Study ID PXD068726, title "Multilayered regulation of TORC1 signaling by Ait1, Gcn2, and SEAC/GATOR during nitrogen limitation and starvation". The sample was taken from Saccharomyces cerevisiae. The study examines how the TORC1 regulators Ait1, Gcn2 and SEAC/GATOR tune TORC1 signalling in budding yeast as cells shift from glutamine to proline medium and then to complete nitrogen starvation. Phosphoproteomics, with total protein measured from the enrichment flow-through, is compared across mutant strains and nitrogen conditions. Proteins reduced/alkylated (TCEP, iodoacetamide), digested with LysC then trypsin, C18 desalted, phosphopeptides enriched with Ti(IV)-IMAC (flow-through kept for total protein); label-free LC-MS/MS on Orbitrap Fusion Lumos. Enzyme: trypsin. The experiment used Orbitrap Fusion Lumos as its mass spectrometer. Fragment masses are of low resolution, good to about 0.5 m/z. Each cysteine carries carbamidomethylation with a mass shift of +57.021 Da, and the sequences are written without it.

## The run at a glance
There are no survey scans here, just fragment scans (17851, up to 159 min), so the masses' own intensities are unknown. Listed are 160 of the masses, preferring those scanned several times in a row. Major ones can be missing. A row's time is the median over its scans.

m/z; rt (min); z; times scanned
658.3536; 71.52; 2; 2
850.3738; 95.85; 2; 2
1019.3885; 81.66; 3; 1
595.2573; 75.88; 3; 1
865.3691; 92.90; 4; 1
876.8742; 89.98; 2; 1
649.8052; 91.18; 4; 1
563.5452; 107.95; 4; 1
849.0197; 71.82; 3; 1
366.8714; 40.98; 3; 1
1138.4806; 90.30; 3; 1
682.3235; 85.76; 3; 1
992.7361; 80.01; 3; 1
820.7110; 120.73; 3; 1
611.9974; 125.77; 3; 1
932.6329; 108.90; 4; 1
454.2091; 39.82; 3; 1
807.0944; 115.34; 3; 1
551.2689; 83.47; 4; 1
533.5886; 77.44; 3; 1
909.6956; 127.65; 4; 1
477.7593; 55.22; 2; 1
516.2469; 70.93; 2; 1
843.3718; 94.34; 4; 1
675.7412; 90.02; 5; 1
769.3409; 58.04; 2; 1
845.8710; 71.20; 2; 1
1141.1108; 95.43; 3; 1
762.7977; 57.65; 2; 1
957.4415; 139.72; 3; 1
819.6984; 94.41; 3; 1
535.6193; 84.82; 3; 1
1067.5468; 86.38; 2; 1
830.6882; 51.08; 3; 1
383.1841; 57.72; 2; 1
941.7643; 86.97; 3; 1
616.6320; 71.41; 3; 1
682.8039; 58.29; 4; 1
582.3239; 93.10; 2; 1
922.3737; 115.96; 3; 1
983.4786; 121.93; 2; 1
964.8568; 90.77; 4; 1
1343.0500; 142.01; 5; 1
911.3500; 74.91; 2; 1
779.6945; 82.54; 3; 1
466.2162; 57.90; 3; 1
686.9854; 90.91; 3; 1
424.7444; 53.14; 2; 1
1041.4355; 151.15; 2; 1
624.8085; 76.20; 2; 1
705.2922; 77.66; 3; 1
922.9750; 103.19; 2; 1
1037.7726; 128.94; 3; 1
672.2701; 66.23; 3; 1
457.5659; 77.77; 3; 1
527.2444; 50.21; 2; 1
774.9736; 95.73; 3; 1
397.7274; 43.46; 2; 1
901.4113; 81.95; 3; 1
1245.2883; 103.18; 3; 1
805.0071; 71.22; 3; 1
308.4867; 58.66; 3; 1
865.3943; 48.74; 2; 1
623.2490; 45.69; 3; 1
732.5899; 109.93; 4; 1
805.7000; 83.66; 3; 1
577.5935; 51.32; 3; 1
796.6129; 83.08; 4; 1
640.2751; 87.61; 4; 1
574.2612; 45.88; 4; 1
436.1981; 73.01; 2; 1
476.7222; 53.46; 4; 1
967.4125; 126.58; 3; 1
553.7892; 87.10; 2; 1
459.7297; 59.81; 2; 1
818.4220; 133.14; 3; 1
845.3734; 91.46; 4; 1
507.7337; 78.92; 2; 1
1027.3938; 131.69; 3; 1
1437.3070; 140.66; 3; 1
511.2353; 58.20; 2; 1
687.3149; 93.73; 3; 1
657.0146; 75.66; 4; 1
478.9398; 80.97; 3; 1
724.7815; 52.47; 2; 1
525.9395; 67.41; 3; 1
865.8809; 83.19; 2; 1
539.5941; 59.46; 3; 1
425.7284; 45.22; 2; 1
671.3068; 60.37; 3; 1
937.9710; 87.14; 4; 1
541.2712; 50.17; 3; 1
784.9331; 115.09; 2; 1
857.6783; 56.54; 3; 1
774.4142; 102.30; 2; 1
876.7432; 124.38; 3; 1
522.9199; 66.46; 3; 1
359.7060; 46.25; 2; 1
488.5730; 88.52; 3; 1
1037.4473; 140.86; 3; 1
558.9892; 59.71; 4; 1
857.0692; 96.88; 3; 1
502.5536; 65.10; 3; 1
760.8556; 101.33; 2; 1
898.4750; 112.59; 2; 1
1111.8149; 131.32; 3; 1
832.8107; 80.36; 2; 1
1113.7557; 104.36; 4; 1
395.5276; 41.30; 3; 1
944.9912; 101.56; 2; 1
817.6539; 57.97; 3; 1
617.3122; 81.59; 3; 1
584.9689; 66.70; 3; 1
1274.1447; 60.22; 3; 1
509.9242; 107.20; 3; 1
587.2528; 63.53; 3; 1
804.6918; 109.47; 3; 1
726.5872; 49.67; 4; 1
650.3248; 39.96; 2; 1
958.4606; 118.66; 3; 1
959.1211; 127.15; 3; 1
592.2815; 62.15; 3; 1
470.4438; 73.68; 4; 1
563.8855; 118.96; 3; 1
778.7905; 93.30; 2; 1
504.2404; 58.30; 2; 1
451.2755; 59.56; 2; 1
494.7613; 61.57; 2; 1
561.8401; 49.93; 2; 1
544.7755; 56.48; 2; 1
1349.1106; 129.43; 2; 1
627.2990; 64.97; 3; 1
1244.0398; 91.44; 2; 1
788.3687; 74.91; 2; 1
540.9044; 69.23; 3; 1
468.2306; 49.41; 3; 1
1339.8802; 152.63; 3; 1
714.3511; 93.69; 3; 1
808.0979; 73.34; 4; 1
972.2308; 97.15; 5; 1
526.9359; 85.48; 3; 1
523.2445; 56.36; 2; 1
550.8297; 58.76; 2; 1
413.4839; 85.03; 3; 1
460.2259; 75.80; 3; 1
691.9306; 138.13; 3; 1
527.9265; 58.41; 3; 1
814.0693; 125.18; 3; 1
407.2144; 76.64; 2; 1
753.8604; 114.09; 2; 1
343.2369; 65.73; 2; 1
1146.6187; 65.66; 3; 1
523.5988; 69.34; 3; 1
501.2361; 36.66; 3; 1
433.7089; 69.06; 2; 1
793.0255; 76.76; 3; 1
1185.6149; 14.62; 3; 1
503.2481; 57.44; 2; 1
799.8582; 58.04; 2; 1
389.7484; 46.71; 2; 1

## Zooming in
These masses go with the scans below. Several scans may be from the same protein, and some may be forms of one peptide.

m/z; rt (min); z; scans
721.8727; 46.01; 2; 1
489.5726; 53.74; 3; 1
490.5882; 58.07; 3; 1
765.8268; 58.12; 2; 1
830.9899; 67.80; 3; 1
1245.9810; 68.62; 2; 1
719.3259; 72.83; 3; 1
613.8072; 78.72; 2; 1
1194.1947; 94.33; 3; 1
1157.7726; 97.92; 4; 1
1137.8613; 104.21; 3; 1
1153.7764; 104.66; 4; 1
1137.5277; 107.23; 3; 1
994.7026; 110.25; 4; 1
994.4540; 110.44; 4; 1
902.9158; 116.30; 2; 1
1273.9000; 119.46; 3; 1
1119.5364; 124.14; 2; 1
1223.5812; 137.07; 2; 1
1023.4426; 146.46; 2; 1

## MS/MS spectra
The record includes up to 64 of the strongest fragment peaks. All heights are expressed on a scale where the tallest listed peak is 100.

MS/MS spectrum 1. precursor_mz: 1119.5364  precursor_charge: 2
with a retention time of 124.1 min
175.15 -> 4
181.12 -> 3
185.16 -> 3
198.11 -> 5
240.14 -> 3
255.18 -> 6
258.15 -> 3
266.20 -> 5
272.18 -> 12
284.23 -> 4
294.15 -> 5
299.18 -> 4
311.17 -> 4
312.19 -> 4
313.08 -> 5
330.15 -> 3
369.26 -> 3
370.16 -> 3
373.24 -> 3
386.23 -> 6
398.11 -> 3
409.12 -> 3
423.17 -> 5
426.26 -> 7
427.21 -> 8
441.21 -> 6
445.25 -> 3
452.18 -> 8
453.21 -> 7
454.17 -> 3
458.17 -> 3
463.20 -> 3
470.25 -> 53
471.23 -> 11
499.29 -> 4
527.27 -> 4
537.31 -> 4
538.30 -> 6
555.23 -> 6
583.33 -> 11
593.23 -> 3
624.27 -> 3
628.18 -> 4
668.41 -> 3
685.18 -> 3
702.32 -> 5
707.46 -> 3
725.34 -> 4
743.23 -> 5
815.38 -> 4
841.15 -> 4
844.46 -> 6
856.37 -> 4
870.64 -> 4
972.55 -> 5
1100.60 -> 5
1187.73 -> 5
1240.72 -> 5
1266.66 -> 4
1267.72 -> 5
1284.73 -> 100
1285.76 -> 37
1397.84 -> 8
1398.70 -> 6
Peak labels:
ion	m/z
y1	175.15
y2-NH3	255.18
y2	272.18
b3-H2O	299.18
y3	373.24
b4-H3PO4	386.23
y4-H2O	452.18
y4	470.25
y4 iso1	471.23
b5-H3PO4	499.29
y5	583.33
b6-H3PO4	628.18
b7-H3PO4	743.23
y7	844.46
b8-H3PO4	856.37
y8	972.55
y9	1100.60
y10	1187.73
y11-NH3	1267.72
y11	1284.73
y11 iso1	1285.76
y12	1397.84
y12 iso1	1398.70
Suggested sequence: TSQS(ph)LEDLPSQQNFIPTPR (0.60); or TS(ph)QSLEDLPSQQNFIPTPR (0.25); or T(ph)SQSLEDLPSQQNFIPTPR (0.15)
The doubt is over which residue is modified.

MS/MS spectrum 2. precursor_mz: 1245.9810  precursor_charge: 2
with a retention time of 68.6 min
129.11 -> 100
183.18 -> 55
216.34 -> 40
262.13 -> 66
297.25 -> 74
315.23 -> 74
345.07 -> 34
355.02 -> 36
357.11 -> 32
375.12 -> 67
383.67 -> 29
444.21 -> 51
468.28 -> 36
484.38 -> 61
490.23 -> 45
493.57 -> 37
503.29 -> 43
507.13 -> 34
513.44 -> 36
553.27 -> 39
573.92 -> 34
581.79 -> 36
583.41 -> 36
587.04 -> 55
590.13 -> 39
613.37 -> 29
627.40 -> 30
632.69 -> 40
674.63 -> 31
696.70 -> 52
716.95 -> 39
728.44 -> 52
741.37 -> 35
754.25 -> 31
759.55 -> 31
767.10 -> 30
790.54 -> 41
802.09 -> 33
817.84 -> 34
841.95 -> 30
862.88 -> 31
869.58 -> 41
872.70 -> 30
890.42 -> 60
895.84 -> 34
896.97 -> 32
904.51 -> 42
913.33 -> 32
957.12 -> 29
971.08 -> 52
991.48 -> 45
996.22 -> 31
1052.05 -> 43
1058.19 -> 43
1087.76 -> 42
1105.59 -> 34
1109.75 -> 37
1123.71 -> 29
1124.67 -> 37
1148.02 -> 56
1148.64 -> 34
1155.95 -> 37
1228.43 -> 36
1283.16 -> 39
Peak labels:
ion	m/z
y1-H2O	129.11
y2	262.13
b3	315.23
y3	375.12
b4	444.21
y4	503.29
b6-NH3	613.37
b7-H2O	741.37
b14^2+	872.70
y8	991.48
b19-H3PO4^2+	1123.71
Suggested sequence: SKVEDAEYES(ph)S(ph)DDEDEKLDK (0.70); or SKVEDAEY(ph)ES(ph)SDDEDEKLDK (0.15); or SKVEDAEY(ph)ESS(ph)DDEDEKLDK (0.15)
The doubt is over which residue is modified.

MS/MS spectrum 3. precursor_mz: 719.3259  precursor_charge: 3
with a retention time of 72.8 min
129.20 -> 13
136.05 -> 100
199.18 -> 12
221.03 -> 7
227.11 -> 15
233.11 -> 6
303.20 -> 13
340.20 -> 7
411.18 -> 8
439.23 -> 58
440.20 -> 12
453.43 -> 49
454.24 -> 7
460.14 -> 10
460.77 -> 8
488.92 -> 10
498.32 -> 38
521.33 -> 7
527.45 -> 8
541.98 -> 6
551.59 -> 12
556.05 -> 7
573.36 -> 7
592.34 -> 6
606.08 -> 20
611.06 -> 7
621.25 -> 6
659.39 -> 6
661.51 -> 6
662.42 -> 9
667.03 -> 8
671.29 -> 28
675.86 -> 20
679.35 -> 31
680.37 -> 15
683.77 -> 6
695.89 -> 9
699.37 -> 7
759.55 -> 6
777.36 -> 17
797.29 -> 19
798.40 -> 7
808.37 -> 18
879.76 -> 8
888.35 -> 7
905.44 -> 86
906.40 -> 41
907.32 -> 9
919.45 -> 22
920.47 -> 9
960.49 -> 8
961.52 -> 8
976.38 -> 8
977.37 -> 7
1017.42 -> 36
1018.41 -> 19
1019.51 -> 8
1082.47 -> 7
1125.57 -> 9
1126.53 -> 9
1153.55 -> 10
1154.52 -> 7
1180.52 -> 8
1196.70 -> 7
Peak labels:
ion	m/z
a1 or y1-H2O	129.20
Y immonium	136.05
y2	303.20
b4-H3PO4	439.23
b4-H3PO4 iso1	440.20
y8^2+	453.43
b8-H3PO4^2+	460.14
y9^2+	488.92
b9-H3PO4^2+	541.98
y5	592.34
y6	679.35
b6-H3PO4	699.37
b14-H3PO4^2+	777.36
b6	797.29
b6 iso1	798.40
y7	808.37
y8-NH3	888.35
y8	905.44
y8 iso1	906.40
b8-H3PO4	919.45
b8-H3PO4 iso1	920.47
b7	960.49
y9	976.38
b8	1017.42
b8 iso1	1018.41
b9-H3PO4	1082.47
b10-H3PO4	1153.55
b10-H3PO4 iso1	1154.52
b9	1180.52
Suggested sequence: RNS(ph)VPYYGYAPESSSDRK (0.99)

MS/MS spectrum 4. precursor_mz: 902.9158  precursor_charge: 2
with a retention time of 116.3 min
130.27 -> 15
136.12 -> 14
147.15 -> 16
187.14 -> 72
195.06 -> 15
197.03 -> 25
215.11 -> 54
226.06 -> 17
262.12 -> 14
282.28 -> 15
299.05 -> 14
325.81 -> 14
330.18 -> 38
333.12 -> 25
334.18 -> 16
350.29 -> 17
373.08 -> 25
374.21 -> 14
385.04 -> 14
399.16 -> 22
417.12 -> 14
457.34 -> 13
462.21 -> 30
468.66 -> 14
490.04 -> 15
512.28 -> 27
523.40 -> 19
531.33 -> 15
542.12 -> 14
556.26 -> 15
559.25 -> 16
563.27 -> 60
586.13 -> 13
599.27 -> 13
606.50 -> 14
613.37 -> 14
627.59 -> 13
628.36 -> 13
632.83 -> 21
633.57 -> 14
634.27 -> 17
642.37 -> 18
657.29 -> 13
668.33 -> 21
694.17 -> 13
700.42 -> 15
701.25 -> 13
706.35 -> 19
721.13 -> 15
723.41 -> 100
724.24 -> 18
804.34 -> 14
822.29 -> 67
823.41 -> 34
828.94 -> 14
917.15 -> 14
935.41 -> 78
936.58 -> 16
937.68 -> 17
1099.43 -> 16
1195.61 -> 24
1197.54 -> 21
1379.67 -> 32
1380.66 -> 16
Peak labels:
ion	m/z
Y immonium	136.12
y1	147.15
a2	187.14
b2-H2O	197.03
b2	215.11
y3	333.12
y4	462.21
b5-H3PO4	512.28
y5	563.27
y11-H3PO4^2+	632.83
y6-NH3	706.35
y6	723.41
y6 iso1	724.24
y7-H2O	804.34
y7	822.29
y7 iso1	823.41
y8	935.41
y8 iso1	936.58
y10	1195.61
y12-H3PO4	1379.67
y12-H3PO4 iso1	1380.66
Suggested sequence: ITIDS(ph)PYLVCTEGEK (0.98)

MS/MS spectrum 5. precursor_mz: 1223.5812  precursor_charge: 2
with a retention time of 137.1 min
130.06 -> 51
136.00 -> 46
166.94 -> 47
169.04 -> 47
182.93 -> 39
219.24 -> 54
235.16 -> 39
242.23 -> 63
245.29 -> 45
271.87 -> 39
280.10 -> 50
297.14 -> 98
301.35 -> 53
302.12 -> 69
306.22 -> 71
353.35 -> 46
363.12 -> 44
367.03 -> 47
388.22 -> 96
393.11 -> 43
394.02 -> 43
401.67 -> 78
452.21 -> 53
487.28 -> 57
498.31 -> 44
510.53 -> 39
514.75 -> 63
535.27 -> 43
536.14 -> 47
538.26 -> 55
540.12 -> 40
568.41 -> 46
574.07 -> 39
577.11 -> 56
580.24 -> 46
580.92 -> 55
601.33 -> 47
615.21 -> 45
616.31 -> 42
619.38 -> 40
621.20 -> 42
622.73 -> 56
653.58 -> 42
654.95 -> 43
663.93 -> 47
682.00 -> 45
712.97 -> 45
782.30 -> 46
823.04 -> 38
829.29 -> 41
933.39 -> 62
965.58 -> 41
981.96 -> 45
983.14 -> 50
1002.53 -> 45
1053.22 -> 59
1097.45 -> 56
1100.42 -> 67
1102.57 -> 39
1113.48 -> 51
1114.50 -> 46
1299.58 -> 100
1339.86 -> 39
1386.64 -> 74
Peak labels:
ion	m/z
Y immonium	136.00
y3	301.35
y4	388.22
b5-H2O	452.21
y5	535.27
b8	782.30
y9	933.39
y10-H3PO4	1002.53
y10	1100.42
Suggested sequence: TSPSPAQLYSWQS(ph)PTLSFSGPK (0.80)

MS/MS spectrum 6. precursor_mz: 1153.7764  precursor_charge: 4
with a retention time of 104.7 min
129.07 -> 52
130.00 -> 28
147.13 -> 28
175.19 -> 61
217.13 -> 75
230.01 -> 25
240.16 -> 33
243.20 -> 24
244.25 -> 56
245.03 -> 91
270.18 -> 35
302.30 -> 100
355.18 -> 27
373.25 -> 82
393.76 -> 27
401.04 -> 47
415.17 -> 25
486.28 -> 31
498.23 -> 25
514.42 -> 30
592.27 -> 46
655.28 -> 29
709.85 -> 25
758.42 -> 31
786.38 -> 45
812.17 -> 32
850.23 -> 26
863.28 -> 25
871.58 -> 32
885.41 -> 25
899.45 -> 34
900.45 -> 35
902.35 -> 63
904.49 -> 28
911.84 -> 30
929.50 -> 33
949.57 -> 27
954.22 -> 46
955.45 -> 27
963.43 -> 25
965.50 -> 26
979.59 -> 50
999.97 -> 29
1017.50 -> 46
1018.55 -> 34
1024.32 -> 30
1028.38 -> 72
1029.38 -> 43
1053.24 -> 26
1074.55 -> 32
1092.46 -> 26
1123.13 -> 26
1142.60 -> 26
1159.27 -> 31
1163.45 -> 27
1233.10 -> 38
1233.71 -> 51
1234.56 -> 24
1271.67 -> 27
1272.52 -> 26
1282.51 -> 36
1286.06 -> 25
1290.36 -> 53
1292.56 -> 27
Peak labels:
ion	m/z
y1	175.19
b2	270.18
b6^2+	393.76
b5	655.28
b12^2+ or a6	758.42
b6	786.38
y8-NH3	885.41
b7	899.45
y8	902.35
y9	1017.50
y9 iso1	1018.55
b8	1028.38
b8 iso1	1029.38
b17^2+	1074.55
b9	1142.60
y20^2+	1233.10
b10	1271.67
b10 iso1	1272.52
y11	1282.51
Suggested sequence: LREQQMLENEEDEDQFLWDQQQLQQQQHDNNQGQADR (0.90)

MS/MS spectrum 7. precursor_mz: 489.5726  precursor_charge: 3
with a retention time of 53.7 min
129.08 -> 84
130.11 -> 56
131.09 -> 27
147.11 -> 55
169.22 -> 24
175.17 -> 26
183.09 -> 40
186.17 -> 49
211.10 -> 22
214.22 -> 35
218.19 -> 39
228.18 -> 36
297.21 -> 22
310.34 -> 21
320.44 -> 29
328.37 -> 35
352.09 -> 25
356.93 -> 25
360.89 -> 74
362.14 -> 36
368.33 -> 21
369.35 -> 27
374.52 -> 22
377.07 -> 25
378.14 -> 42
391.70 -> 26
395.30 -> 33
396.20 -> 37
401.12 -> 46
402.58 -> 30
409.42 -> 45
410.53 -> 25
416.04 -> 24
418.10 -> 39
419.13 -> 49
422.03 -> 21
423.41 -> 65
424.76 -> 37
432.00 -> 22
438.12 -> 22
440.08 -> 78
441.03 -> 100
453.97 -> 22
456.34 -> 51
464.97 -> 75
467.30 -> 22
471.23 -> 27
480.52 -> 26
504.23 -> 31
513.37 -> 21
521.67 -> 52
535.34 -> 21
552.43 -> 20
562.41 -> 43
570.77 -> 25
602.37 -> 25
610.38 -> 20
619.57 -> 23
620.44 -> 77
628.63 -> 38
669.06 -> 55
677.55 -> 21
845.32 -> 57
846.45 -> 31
Peak labels:
ion	m/z
y1-H2O	129.08
y1	147.11
b2-NH3	211.10
y2	218.19
b2	228.18
y4	362.14
y8^2+	423.41
b9-H3PO4^2+	504.23
y10^2+	570.77
y11^2+ or y6	620.44
y12^2+	677.55
y8	845.32
y8 iso1	846.45
Suggested sequence: LNVNT(ph)PKEEGSAK (0.99)

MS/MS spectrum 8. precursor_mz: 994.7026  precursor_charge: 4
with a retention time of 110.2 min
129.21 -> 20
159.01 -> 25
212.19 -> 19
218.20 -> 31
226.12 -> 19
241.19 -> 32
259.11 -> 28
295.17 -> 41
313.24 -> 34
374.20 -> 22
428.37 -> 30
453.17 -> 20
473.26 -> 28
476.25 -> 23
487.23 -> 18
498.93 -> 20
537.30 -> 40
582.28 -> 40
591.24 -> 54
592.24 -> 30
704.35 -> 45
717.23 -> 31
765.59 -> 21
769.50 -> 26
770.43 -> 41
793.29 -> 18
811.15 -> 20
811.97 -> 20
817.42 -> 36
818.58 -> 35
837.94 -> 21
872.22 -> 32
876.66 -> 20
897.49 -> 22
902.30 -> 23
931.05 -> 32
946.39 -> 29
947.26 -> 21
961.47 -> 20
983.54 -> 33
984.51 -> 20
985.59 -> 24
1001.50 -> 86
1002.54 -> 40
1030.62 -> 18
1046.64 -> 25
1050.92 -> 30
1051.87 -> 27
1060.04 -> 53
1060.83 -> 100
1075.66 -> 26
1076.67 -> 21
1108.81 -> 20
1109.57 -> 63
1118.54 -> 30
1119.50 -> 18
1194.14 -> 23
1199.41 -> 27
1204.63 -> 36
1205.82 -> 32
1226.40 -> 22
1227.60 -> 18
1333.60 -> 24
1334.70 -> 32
Peak labels:
ion	m/z
y2	218.20
b2-H2O	226.12
b4	473.26
y4	476.25
y5	591.24
y6	704.35
b6	717.23
b14-H3PO4^2+	769.50
y7	817.42
b8	902.30
b17-H3PO4^2+	931.05
y8	946.39
y8 iso1	947.26
b9	1001.50
b9 iso1	1002.54
b19-H3PO4^2+	1060.04
y9	1075.66
y9 iso1	1076.67
b20-H3PO4^2+ or b19^2+	1108.81
y10	1204.63
y10 iso1	1205.82
y11	1333.60
Suggested sequence: RSNDEDGKVPQLS(ph)EPPEEEPNTIEEEELIDEEAK isolated at M+1 (0.95)

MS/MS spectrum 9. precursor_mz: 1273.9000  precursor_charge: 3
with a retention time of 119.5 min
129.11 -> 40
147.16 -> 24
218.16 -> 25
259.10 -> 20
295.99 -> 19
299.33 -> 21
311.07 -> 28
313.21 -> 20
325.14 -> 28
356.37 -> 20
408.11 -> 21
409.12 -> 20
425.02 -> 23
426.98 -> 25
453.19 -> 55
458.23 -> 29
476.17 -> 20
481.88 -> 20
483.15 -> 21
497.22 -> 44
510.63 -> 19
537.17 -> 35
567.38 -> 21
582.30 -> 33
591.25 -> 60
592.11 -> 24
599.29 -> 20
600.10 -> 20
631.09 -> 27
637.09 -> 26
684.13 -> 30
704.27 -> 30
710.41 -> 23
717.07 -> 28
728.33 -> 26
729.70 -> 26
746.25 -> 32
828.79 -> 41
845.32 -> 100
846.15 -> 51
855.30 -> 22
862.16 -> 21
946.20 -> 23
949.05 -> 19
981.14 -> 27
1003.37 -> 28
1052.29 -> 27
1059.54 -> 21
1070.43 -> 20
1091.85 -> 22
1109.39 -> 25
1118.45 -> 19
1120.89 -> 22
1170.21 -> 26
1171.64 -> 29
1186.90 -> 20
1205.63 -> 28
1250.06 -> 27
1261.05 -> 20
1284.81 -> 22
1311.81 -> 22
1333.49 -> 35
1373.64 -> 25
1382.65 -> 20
Peak labels:
ion	m/z
y1-H2O	129.11
y1	147.16
y2	218.16
y4-H2O	458.23
y4	476.17
y5	591.25
y5 iso1	592.11
b6-H2O	600.10
y6	704.27
b7-H2O	728.33
b7	746.25
b8	845.32
b8 iso1	846.15
b10	1070.43
b21^2+	1186.90
y11	1333.49
Suggested sequence: SNDEDGKVPQLS(ph)EPPEEEPNTIEEEELIDEEAK isolated at M+1 (0.70); or SNDEDGKVPQLSEPPEEEPNT(ph)IEEEELIDEEAK isolated at M+1 (0.20)
The doubt is over which residue is modified.

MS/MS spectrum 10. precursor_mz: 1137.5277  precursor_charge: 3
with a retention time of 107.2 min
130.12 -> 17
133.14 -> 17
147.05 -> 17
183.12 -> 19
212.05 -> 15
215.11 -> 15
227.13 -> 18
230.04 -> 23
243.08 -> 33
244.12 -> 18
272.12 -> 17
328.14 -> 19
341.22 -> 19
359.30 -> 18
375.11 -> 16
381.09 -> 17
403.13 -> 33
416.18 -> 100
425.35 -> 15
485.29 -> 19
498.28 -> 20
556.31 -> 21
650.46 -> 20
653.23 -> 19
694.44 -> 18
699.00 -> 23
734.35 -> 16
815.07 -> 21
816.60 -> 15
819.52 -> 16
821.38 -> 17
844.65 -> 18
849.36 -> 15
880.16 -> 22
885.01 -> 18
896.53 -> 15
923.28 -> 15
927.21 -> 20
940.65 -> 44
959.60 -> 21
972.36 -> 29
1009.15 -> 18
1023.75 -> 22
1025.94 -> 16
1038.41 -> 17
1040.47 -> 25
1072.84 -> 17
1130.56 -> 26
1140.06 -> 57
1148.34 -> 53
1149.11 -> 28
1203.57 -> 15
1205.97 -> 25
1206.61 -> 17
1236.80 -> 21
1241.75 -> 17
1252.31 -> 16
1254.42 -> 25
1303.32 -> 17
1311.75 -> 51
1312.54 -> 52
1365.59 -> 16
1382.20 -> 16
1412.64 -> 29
Peak labels:
ion	m/z
a2 or y2-NH3	215.11
b2	243.08
a3	375.11
b3	403.13
y4	416.18
y5-H3PO4	485.29
y15^2+	815.07
y9-H3PO4	940.65
y9	1038.41
y21^2+ or y22-H3PO4^2+	1148.34
y23^2+	1254.42
y24^2+	1312.54
Suggested sequence: IECSSNPDDPIRVTTPMGTTTVNNNIS(ph)PSGR (0.65)

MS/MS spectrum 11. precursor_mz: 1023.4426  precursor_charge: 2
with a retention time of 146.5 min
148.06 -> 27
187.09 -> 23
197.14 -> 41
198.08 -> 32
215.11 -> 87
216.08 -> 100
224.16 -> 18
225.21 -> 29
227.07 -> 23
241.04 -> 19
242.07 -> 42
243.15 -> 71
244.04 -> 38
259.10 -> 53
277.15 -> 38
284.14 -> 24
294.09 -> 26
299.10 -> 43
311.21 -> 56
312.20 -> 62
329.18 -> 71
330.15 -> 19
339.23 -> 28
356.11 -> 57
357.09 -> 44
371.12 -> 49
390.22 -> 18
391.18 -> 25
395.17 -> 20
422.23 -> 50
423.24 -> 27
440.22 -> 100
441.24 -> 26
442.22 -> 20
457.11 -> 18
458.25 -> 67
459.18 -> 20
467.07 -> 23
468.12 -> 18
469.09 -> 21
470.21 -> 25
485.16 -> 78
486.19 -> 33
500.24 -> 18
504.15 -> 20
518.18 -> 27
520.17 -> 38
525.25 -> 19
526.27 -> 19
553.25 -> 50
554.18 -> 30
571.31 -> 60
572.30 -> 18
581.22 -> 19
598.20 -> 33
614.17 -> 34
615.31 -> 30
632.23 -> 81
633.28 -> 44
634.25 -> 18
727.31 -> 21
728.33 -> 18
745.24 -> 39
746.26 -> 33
Peak labels:
ion	m/z
y1	148.06
a2	215.11
b2-H2O	225.21
b2	243.15
y2	277.15
b3-H2O	312.20
b4-H2O	440.22
b4	458.25
b4 iso1	459.18
y5-H3PO4	518.18
b5-H2O	553.25
b5	571.31
b5 iso1	572.30
y6-H3PO4	632.23
y6-H3PO4 iso1	633.28
y7-H3PO4	745.24
Suggested sequence: ELSQILDQFEINS(ph)DGEE (0.99)

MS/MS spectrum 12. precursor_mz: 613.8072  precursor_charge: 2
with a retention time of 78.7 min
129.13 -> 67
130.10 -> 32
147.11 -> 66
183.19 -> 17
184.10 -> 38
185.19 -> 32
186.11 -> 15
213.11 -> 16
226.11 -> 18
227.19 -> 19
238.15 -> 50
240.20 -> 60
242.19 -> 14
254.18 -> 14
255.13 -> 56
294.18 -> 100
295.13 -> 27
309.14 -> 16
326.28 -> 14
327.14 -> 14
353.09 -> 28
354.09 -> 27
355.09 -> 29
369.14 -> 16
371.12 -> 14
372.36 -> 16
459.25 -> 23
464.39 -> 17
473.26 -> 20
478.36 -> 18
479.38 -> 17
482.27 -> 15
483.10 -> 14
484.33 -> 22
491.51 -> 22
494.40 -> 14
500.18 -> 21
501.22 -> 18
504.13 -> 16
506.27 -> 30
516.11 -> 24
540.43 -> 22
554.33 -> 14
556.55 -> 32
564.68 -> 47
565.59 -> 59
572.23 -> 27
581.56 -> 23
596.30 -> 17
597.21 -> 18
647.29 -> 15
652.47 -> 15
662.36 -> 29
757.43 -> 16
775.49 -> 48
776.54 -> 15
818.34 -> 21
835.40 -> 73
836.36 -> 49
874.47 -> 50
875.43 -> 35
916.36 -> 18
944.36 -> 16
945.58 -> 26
Peak labels:
ion	m/z
y1-H2O	129.13
y1	147.11
b2-H3PO4	184.10
b3-H3PO4	255.13
y2	294.18
b3	353.09
y8^2+	473.26
y4	506.27
precursor-H3PO4^2+	564.68
y5	662.36
y6-H2O	757.43
y6	775.49
y6 iso1	776.54
b7	818.34
b8-H3PO4	835.40
b8-H3PO4 iso1	836.36
y7	874.47
y7 iso1	875.43
b8-NH3	916.36
y8	945.58
Suggested sequence: S(ph)NAVIRPDFK (0.99)

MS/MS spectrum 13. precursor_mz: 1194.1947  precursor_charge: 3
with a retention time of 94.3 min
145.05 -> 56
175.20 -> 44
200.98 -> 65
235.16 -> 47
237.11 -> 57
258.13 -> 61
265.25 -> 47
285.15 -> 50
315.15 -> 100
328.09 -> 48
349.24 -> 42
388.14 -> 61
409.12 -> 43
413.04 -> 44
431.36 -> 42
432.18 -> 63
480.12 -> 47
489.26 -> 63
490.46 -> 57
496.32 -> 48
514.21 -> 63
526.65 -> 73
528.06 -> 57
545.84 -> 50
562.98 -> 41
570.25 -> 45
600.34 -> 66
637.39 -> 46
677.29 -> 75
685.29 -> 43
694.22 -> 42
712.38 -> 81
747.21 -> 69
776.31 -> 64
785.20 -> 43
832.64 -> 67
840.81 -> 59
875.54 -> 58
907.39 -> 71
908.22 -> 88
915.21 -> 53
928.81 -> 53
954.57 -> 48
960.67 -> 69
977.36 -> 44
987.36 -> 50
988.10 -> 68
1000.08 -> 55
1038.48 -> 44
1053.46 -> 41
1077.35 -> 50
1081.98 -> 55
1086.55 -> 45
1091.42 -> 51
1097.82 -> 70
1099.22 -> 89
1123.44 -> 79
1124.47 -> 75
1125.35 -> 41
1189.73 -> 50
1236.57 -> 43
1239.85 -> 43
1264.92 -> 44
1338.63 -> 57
Peak labels: no ion series assigned
Suggested sequence: unknown

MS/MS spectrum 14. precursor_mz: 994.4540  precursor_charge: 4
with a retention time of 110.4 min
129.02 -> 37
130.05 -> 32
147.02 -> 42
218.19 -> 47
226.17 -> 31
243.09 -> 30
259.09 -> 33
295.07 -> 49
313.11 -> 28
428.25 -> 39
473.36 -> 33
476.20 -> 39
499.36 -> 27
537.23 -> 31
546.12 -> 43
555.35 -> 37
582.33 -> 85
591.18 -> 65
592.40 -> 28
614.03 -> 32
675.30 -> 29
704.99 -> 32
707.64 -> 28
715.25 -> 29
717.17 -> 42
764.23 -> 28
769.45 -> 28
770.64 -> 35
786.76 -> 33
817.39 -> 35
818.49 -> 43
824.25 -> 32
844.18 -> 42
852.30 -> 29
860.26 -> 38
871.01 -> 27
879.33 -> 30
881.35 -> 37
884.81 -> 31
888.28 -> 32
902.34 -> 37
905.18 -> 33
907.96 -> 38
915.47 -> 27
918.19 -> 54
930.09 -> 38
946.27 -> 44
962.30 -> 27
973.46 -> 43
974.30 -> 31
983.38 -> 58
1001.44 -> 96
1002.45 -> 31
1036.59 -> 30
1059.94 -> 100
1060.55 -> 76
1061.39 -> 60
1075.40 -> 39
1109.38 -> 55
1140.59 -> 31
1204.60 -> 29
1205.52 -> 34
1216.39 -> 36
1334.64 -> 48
Peak labels:
ion	m/z
a1 or y1-H2O	129.02
y1	147.02
y2	218.19
y4	476.20
y5	591.18
b13-H3PO4^2+	704.99
b6	717.17
b14-H3PO4^2+	769.45
y7	817.39
b14^2+	818.49
b8	902.34
b16^2+	915.47
y8	946.27
b9-H2O	983.38
b9	1001.44
b9 iso1	1002.45
b19-H3PO4^2+	1059.94
y9	1075.40
b19^2+	1109.38
y10	1204.60
Suggested sequence: RSNDEDGKVPQLS(ph)EPPEEEPNTIEEEELIDEEAK (0.98)

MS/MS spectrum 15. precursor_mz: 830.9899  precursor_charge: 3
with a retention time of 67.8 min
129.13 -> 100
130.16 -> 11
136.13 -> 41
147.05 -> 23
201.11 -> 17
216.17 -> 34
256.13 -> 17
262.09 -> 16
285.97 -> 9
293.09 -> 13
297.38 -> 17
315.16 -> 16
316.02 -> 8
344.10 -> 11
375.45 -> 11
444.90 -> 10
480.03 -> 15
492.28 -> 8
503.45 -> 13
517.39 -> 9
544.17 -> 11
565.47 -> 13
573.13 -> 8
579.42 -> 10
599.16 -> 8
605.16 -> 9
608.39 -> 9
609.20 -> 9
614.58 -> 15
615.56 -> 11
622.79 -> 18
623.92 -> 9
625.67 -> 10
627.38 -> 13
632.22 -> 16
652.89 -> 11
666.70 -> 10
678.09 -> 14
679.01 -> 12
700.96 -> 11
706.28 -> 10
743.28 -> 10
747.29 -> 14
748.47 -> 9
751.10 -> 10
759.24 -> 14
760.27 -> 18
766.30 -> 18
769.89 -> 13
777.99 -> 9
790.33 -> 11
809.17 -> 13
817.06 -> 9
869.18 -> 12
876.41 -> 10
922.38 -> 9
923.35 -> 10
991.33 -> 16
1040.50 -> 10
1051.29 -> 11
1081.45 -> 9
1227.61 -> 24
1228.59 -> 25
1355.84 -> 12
Peak labels:
ion	m/z
y1-H2O	129.13
Y immonium	136.13
y1	147.05
b2	216.17
y2	262.09
b3	315.16
y4	503.45
y5	632.22
y6	747.29
b12^2+	751.10
b7 or b13-H3PO4^2+	759.24
y7	876.41
b8	922.38
y8	991.33
b9	1051.29
Suggested sequence: SKVEDAEYES(ph)S(ph)DDEDEKLDK (0.95)

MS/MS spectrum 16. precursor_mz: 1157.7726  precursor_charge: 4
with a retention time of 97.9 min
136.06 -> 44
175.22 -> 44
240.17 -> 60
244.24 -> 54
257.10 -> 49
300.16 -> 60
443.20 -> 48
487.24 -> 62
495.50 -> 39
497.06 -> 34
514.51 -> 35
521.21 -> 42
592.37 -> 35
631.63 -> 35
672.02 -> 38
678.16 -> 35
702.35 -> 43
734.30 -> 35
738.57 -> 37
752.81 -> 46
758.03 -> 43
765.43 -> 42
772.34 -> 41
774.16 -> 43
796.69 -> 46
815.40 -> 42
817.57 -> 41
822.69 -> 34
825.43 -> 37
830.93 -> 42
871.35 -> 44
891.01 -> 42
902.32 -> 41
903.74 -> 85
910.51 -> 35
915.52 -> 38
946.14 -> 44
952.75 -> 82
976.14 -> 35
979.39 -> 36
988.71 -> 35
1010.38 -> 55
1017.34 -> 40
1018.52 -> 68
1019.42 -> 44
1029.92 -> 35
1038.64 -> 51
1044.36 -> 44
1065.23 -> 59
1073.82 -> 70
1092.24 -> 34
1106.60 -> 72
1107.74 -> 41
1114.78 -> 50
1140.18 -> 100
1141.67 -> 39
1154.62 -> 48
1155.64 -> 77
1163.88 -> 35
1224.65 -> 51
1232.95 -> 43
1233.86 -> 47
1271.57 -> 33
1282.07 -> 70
Relative to scan 6, this peptide measures about 15.98 Da heavier. Recurring here: scan 6's y1, y8 and y9. Moved by the same mass: scan 6's b8 to 1044.36.
Peak labels:
ion	m/z
y1	175.22
b13^2+	830.93
y8	902.32
y9	1017.34
b8	1044.36
y19^2+	1140.18
y10	1154.62
y20^2+ or b19^2+	1232.95
Suggested sequence: LREQQM(ox)LENEEDEDQFLWDQQQLQQQQHDNNQGQADR (0.90)

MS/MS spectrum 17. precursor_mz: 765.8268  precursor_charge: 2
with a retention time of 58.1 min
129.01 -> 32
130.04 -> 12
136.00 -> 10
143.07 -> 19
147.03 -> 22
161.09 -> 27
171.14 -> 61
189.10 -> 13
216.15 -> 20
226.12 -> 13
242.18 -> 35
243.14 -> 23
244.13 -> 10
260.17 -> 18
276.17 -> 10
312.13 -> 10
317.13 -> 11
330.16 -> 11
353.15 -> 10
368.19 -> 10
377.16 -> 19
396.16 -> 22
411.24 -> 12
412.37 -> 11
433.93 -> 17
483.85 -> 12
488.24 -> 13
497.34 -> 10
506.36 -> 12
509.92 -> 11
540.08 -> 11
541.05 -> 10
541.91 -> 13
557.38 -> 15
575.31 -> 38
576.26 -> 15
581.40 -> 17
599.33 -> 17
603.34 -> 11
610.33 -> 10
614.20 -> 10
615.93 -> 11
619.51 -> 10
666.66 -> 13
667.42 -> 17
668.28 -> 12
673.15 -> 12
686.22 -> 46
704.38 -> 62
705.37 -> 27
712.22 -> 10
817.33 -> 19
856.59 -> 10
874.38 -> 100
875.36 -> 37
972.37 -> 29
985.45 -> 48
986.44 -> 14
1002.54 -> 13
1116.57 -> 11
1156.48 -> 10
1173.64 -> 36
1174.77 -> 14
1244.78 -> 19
Peak labels:
ion	m/z
y1-H2O	129.01
y1	147.03
a2	161.09
b2-H2O	171.14
b2	189.10
b3-H2O	242.18
b3	260.17
y2	276.17
b4	317.13
y3	377.16
y4-H2O	488.24
y4	506.36
y5-H3PO4	575.31
y5-H3PO4 iso1	576.26
y5	673.15
y6-H3PO4	704.38
y6-H3PO4 iso1	705.37
b8-NH3	712.22
y7-H3PO4	817.33
y8-H3PO4	874.38
y8-H3PO4 iso1	875.36
y8	972.37
y9-H3PO4	1002.54
y10-H3PO4	1116.57
y11-H3PO4	1173.64
y11-H3PO4 iso1	1174.77
Suggested sequence: TSAGNQGIES(ph)ETEK (0.98)

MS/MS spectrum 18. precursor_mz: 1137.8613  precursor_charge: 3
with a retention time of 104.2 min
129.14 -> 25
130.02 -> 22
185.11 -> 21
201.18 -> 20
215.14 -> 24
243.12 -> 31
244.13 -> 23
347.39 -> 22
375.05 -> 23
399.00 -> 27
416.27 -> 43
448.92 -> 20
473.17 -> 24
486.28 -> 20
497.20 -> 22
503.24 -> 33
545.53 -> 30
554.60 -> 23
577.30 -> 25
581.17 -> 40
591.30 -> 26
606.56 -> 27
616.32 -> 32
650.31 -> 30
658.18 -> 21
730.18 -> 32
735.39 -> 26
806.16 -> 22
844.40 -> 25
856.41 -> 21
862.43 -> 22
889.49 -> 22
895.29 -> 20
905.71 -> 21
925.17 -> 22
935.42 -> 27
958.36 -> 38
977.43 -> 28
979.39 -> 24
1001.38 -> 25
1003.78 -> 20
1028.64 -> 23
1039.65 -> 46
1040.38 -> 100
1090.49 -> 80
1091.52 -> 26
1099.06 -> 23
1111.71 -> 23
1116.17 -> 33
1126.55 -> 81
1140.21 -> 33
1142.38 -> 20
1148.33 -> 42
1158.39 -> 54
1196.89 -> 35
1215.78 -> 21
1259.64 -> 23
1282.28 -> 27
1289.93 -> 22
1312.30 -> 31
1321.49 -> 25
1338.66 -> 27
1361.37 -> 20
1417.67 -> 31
Peak labels:
ion	m/z
a2 or y2-NH3	215.14
b2	243.12
y4	416.27
y5-NH3	486.28
y5	503.24
b5	577.30
y6	616.32
y7	730.18
y8	844.40
y9	958.36
b18-H3PO4^2+	977.43
b9-NH3	1001.38
y28^3+	1003.78
y21^2+ or y22-H3PO4^2+	1148.33
y11	1158.39
y22^2+	1196.89
y12	1259.64
y24^2+	1312.30
y14	1417.67
Suggested sequence: IECSSNPDDPIRVTT(ph)PMGTTTVNNNISPSGR isolated at M+1 (0.75); or IECSSNPDDPIRVT(ph)TPMGTTTVNNNISPSGR isolated at M+1 (0.15)
The doubt is over which residue is modified.

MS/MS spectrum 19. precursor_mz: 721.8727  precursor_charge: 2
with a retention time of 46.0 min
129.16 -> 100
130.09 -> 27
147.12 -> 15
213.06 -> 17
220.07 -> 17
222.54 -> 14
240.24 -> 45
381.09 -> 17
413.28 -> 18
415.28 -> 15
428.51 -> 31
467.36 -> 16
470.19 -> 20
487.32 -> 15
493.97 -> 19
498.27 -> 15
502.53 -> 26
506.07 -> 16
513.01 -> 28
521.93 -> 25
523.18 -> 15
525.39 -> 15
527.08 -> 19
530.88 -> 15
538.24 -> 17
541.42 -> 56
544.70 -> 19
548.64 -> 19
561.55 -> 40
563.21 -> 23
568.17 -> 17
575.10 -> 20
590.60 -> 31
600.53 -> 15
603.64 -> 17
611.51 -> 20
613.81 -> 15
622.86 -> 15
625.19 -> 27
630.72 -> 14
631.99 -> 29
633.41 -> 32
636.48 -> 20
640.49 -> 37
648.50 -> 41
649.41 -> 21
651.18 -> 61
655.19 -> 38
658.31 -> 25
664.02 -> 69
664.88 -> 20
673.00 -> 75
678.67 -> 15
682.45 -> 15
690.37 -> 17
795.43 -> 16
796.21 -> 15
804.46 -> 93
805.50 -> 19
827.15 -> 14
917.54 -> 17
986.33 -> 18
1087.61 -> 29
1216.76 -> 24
Peak labels:
ion	m/z
y1-H2O	129.16
y1	147.12
b2-H2O	240.24
b9-H3PO4^2+ or b4-H3PO4	428.51
a4	498.27
b5-H3PO4	541.42
y6	561.55
a5	611.51
y7	648.50
y7 iso1	649.41
precursor-H3PO4^2+	673.00
b7	795.43
y9	804.46
y9 iso1	805.50
y10	917.54
y12-H3PO4	1087.61
y13-H3PO4	1216.76
Suggested sequence: KETS(ph)IGVSATGGKK (0.75); or KET(ph)SIGVSATGGKK (0.25)
The doubt is over which residue is modified.

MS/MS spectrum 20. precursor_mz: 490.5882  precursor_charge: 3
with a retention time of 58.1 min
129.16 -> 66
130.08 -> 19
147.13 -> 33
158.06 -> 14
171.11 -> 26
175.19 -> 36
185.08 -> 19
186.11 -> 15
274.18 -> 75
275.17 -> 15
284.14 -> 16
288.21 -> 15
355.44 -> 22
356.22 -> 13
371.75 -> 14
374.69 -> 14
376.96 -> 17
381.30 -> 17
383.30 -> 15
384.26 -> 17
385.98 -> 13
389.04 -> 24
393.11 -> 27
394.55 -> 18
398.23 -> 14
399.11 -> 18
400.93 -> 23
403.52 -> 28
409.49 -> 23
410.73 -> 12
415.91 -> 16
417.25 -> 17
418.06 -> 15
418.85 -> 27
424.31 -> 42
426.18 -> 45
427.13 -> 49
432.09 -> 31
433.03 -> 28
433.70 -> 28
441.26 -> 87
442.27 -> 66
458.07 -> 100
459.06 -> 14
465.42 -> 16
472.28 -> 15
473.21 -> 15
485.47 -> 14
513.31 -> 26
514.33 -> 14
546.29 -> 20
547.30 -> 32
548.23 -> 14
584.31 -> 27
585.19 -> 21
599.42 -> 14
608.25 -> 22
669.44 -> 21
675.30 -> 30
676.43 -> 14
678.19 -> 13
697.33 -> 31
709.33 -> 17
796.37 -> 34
Peak labels:
ion	m/z
a1 or y1-H2O	129.16
y1	147.13
b3^2+	158.06
y5^2+	274.18
b4-H3PO4	384.26
b7^2+	398.23
precursor-H3PO4^3+	458.07
y4-H2O	472.28
b5-H3PO4	513.31
y5	547.30
y5 iso1	548.23
b6-H3PO4	584.31
y6	675.30
y6 iso1	676.43
b7-H3PO4	697.33
Suggested sequence: RSAS(ph)EAIKGETLK (0.75); or RS(ph)ASEAIKGETLK (0.25)
The doubt is over which residue is modified.

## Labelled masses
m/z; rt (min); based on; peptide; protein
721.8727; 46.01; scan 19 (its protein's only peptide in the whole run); KETS(ph)IGVSATGGKK (site uncertain); RPA14 (rests on one peptide)
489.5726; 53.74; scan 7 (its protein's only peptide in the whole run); LNVNT(ph)PKEEGSAK; FAR8 (rests on one peptide)
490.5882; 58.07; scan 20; RSAS(ph)EAIKGETLK (site uncertain); BOI2
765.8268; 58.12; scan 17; TSAGNQGIES(ph)ETEK; SIN3
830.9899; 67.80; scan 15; SKVEDAEYES(ph)S(ph)DDEDEKLDK; RRP5
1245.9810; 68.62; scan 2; SKVEDAEYES(ph)S(ph)DDEDEKLDK (site uncertain); RRP5
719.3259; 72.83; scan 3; RNS(ph)VPYYGYAPESSSDRK; BOI2
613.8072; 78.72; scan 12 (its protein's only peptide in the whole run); S(ph)NAVIRPDFK; SEC18 (rests on one peptide)
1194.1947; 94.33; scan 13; no label; -
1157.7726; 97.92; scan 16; LREQQM(ox)LENEEDEDQFLWDQQQLQQQQHDNNQGQADR; BOI2
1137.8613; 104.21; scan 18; IECSSNPDDPIRVTT(ph)PMGTTTVNNNISPSGR isolated at M+1 (site uncertain); SIN3
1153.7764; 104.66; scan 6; LREQQMLENEEDEDQFLWDQQQLQQQQHDNNQGQADR; BOI2
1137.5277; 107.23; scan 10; IECSSNPDDPIRVTTPMGTTTVNNNIS(ph)PSGR (uncertain); SIN3, if the peptide is right
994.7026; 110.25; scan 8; RSNDEDGKVPQLS(ph)EPPEEEPNTIEEEELIDEEAK isolated at M+1; SIN3
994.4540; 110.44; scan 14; RSNDEDGKVPQLS(ph)EPPEEEPNTIEEEELIDEEAK; SIN3
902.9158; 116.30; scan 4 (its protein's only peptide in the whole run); ITIDS(ph)PYLVCTEGEK; MRT4 (rests on one peptide)
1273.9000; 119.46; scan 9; SNDEDGKVPQLS(ph)EPPEEEPNTIEEEELIDEEAK isolated at M+1 (site uncertain); SIN3
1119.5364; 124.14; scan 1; TSQS(ph)LEDLPSQQNFIPTPR (site uncertain); BOI2
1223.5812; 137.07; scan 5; TSPSPAQLYSWQS(ph)PTLSFSGPK (uncertain); BOI2, if the peptide is right
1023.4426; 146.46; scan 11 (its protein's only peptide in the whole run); ELSQILDQFEINS(ph)DGEE; NCS2 (rests on one peptide)

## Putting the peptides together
- Scans 1, 3, 6, 16 and 20: 4 peptides of BEM1-interacting protein 2 (BOI2, P39969). These scans cover residues 372-390, 544-561, 720-732 and 922-958 of its 1040 residues. Scan 5 may belong here too.
- Scans 8, 9, 14, 17 and 18: 4 peptides of Transcriptional regulatory protein SIN3 (SIN3, P22579). These scans cover residues 290-320, 1079-1112 and 1474-1487 of its 1536 residues. Scan 10 may belong here too.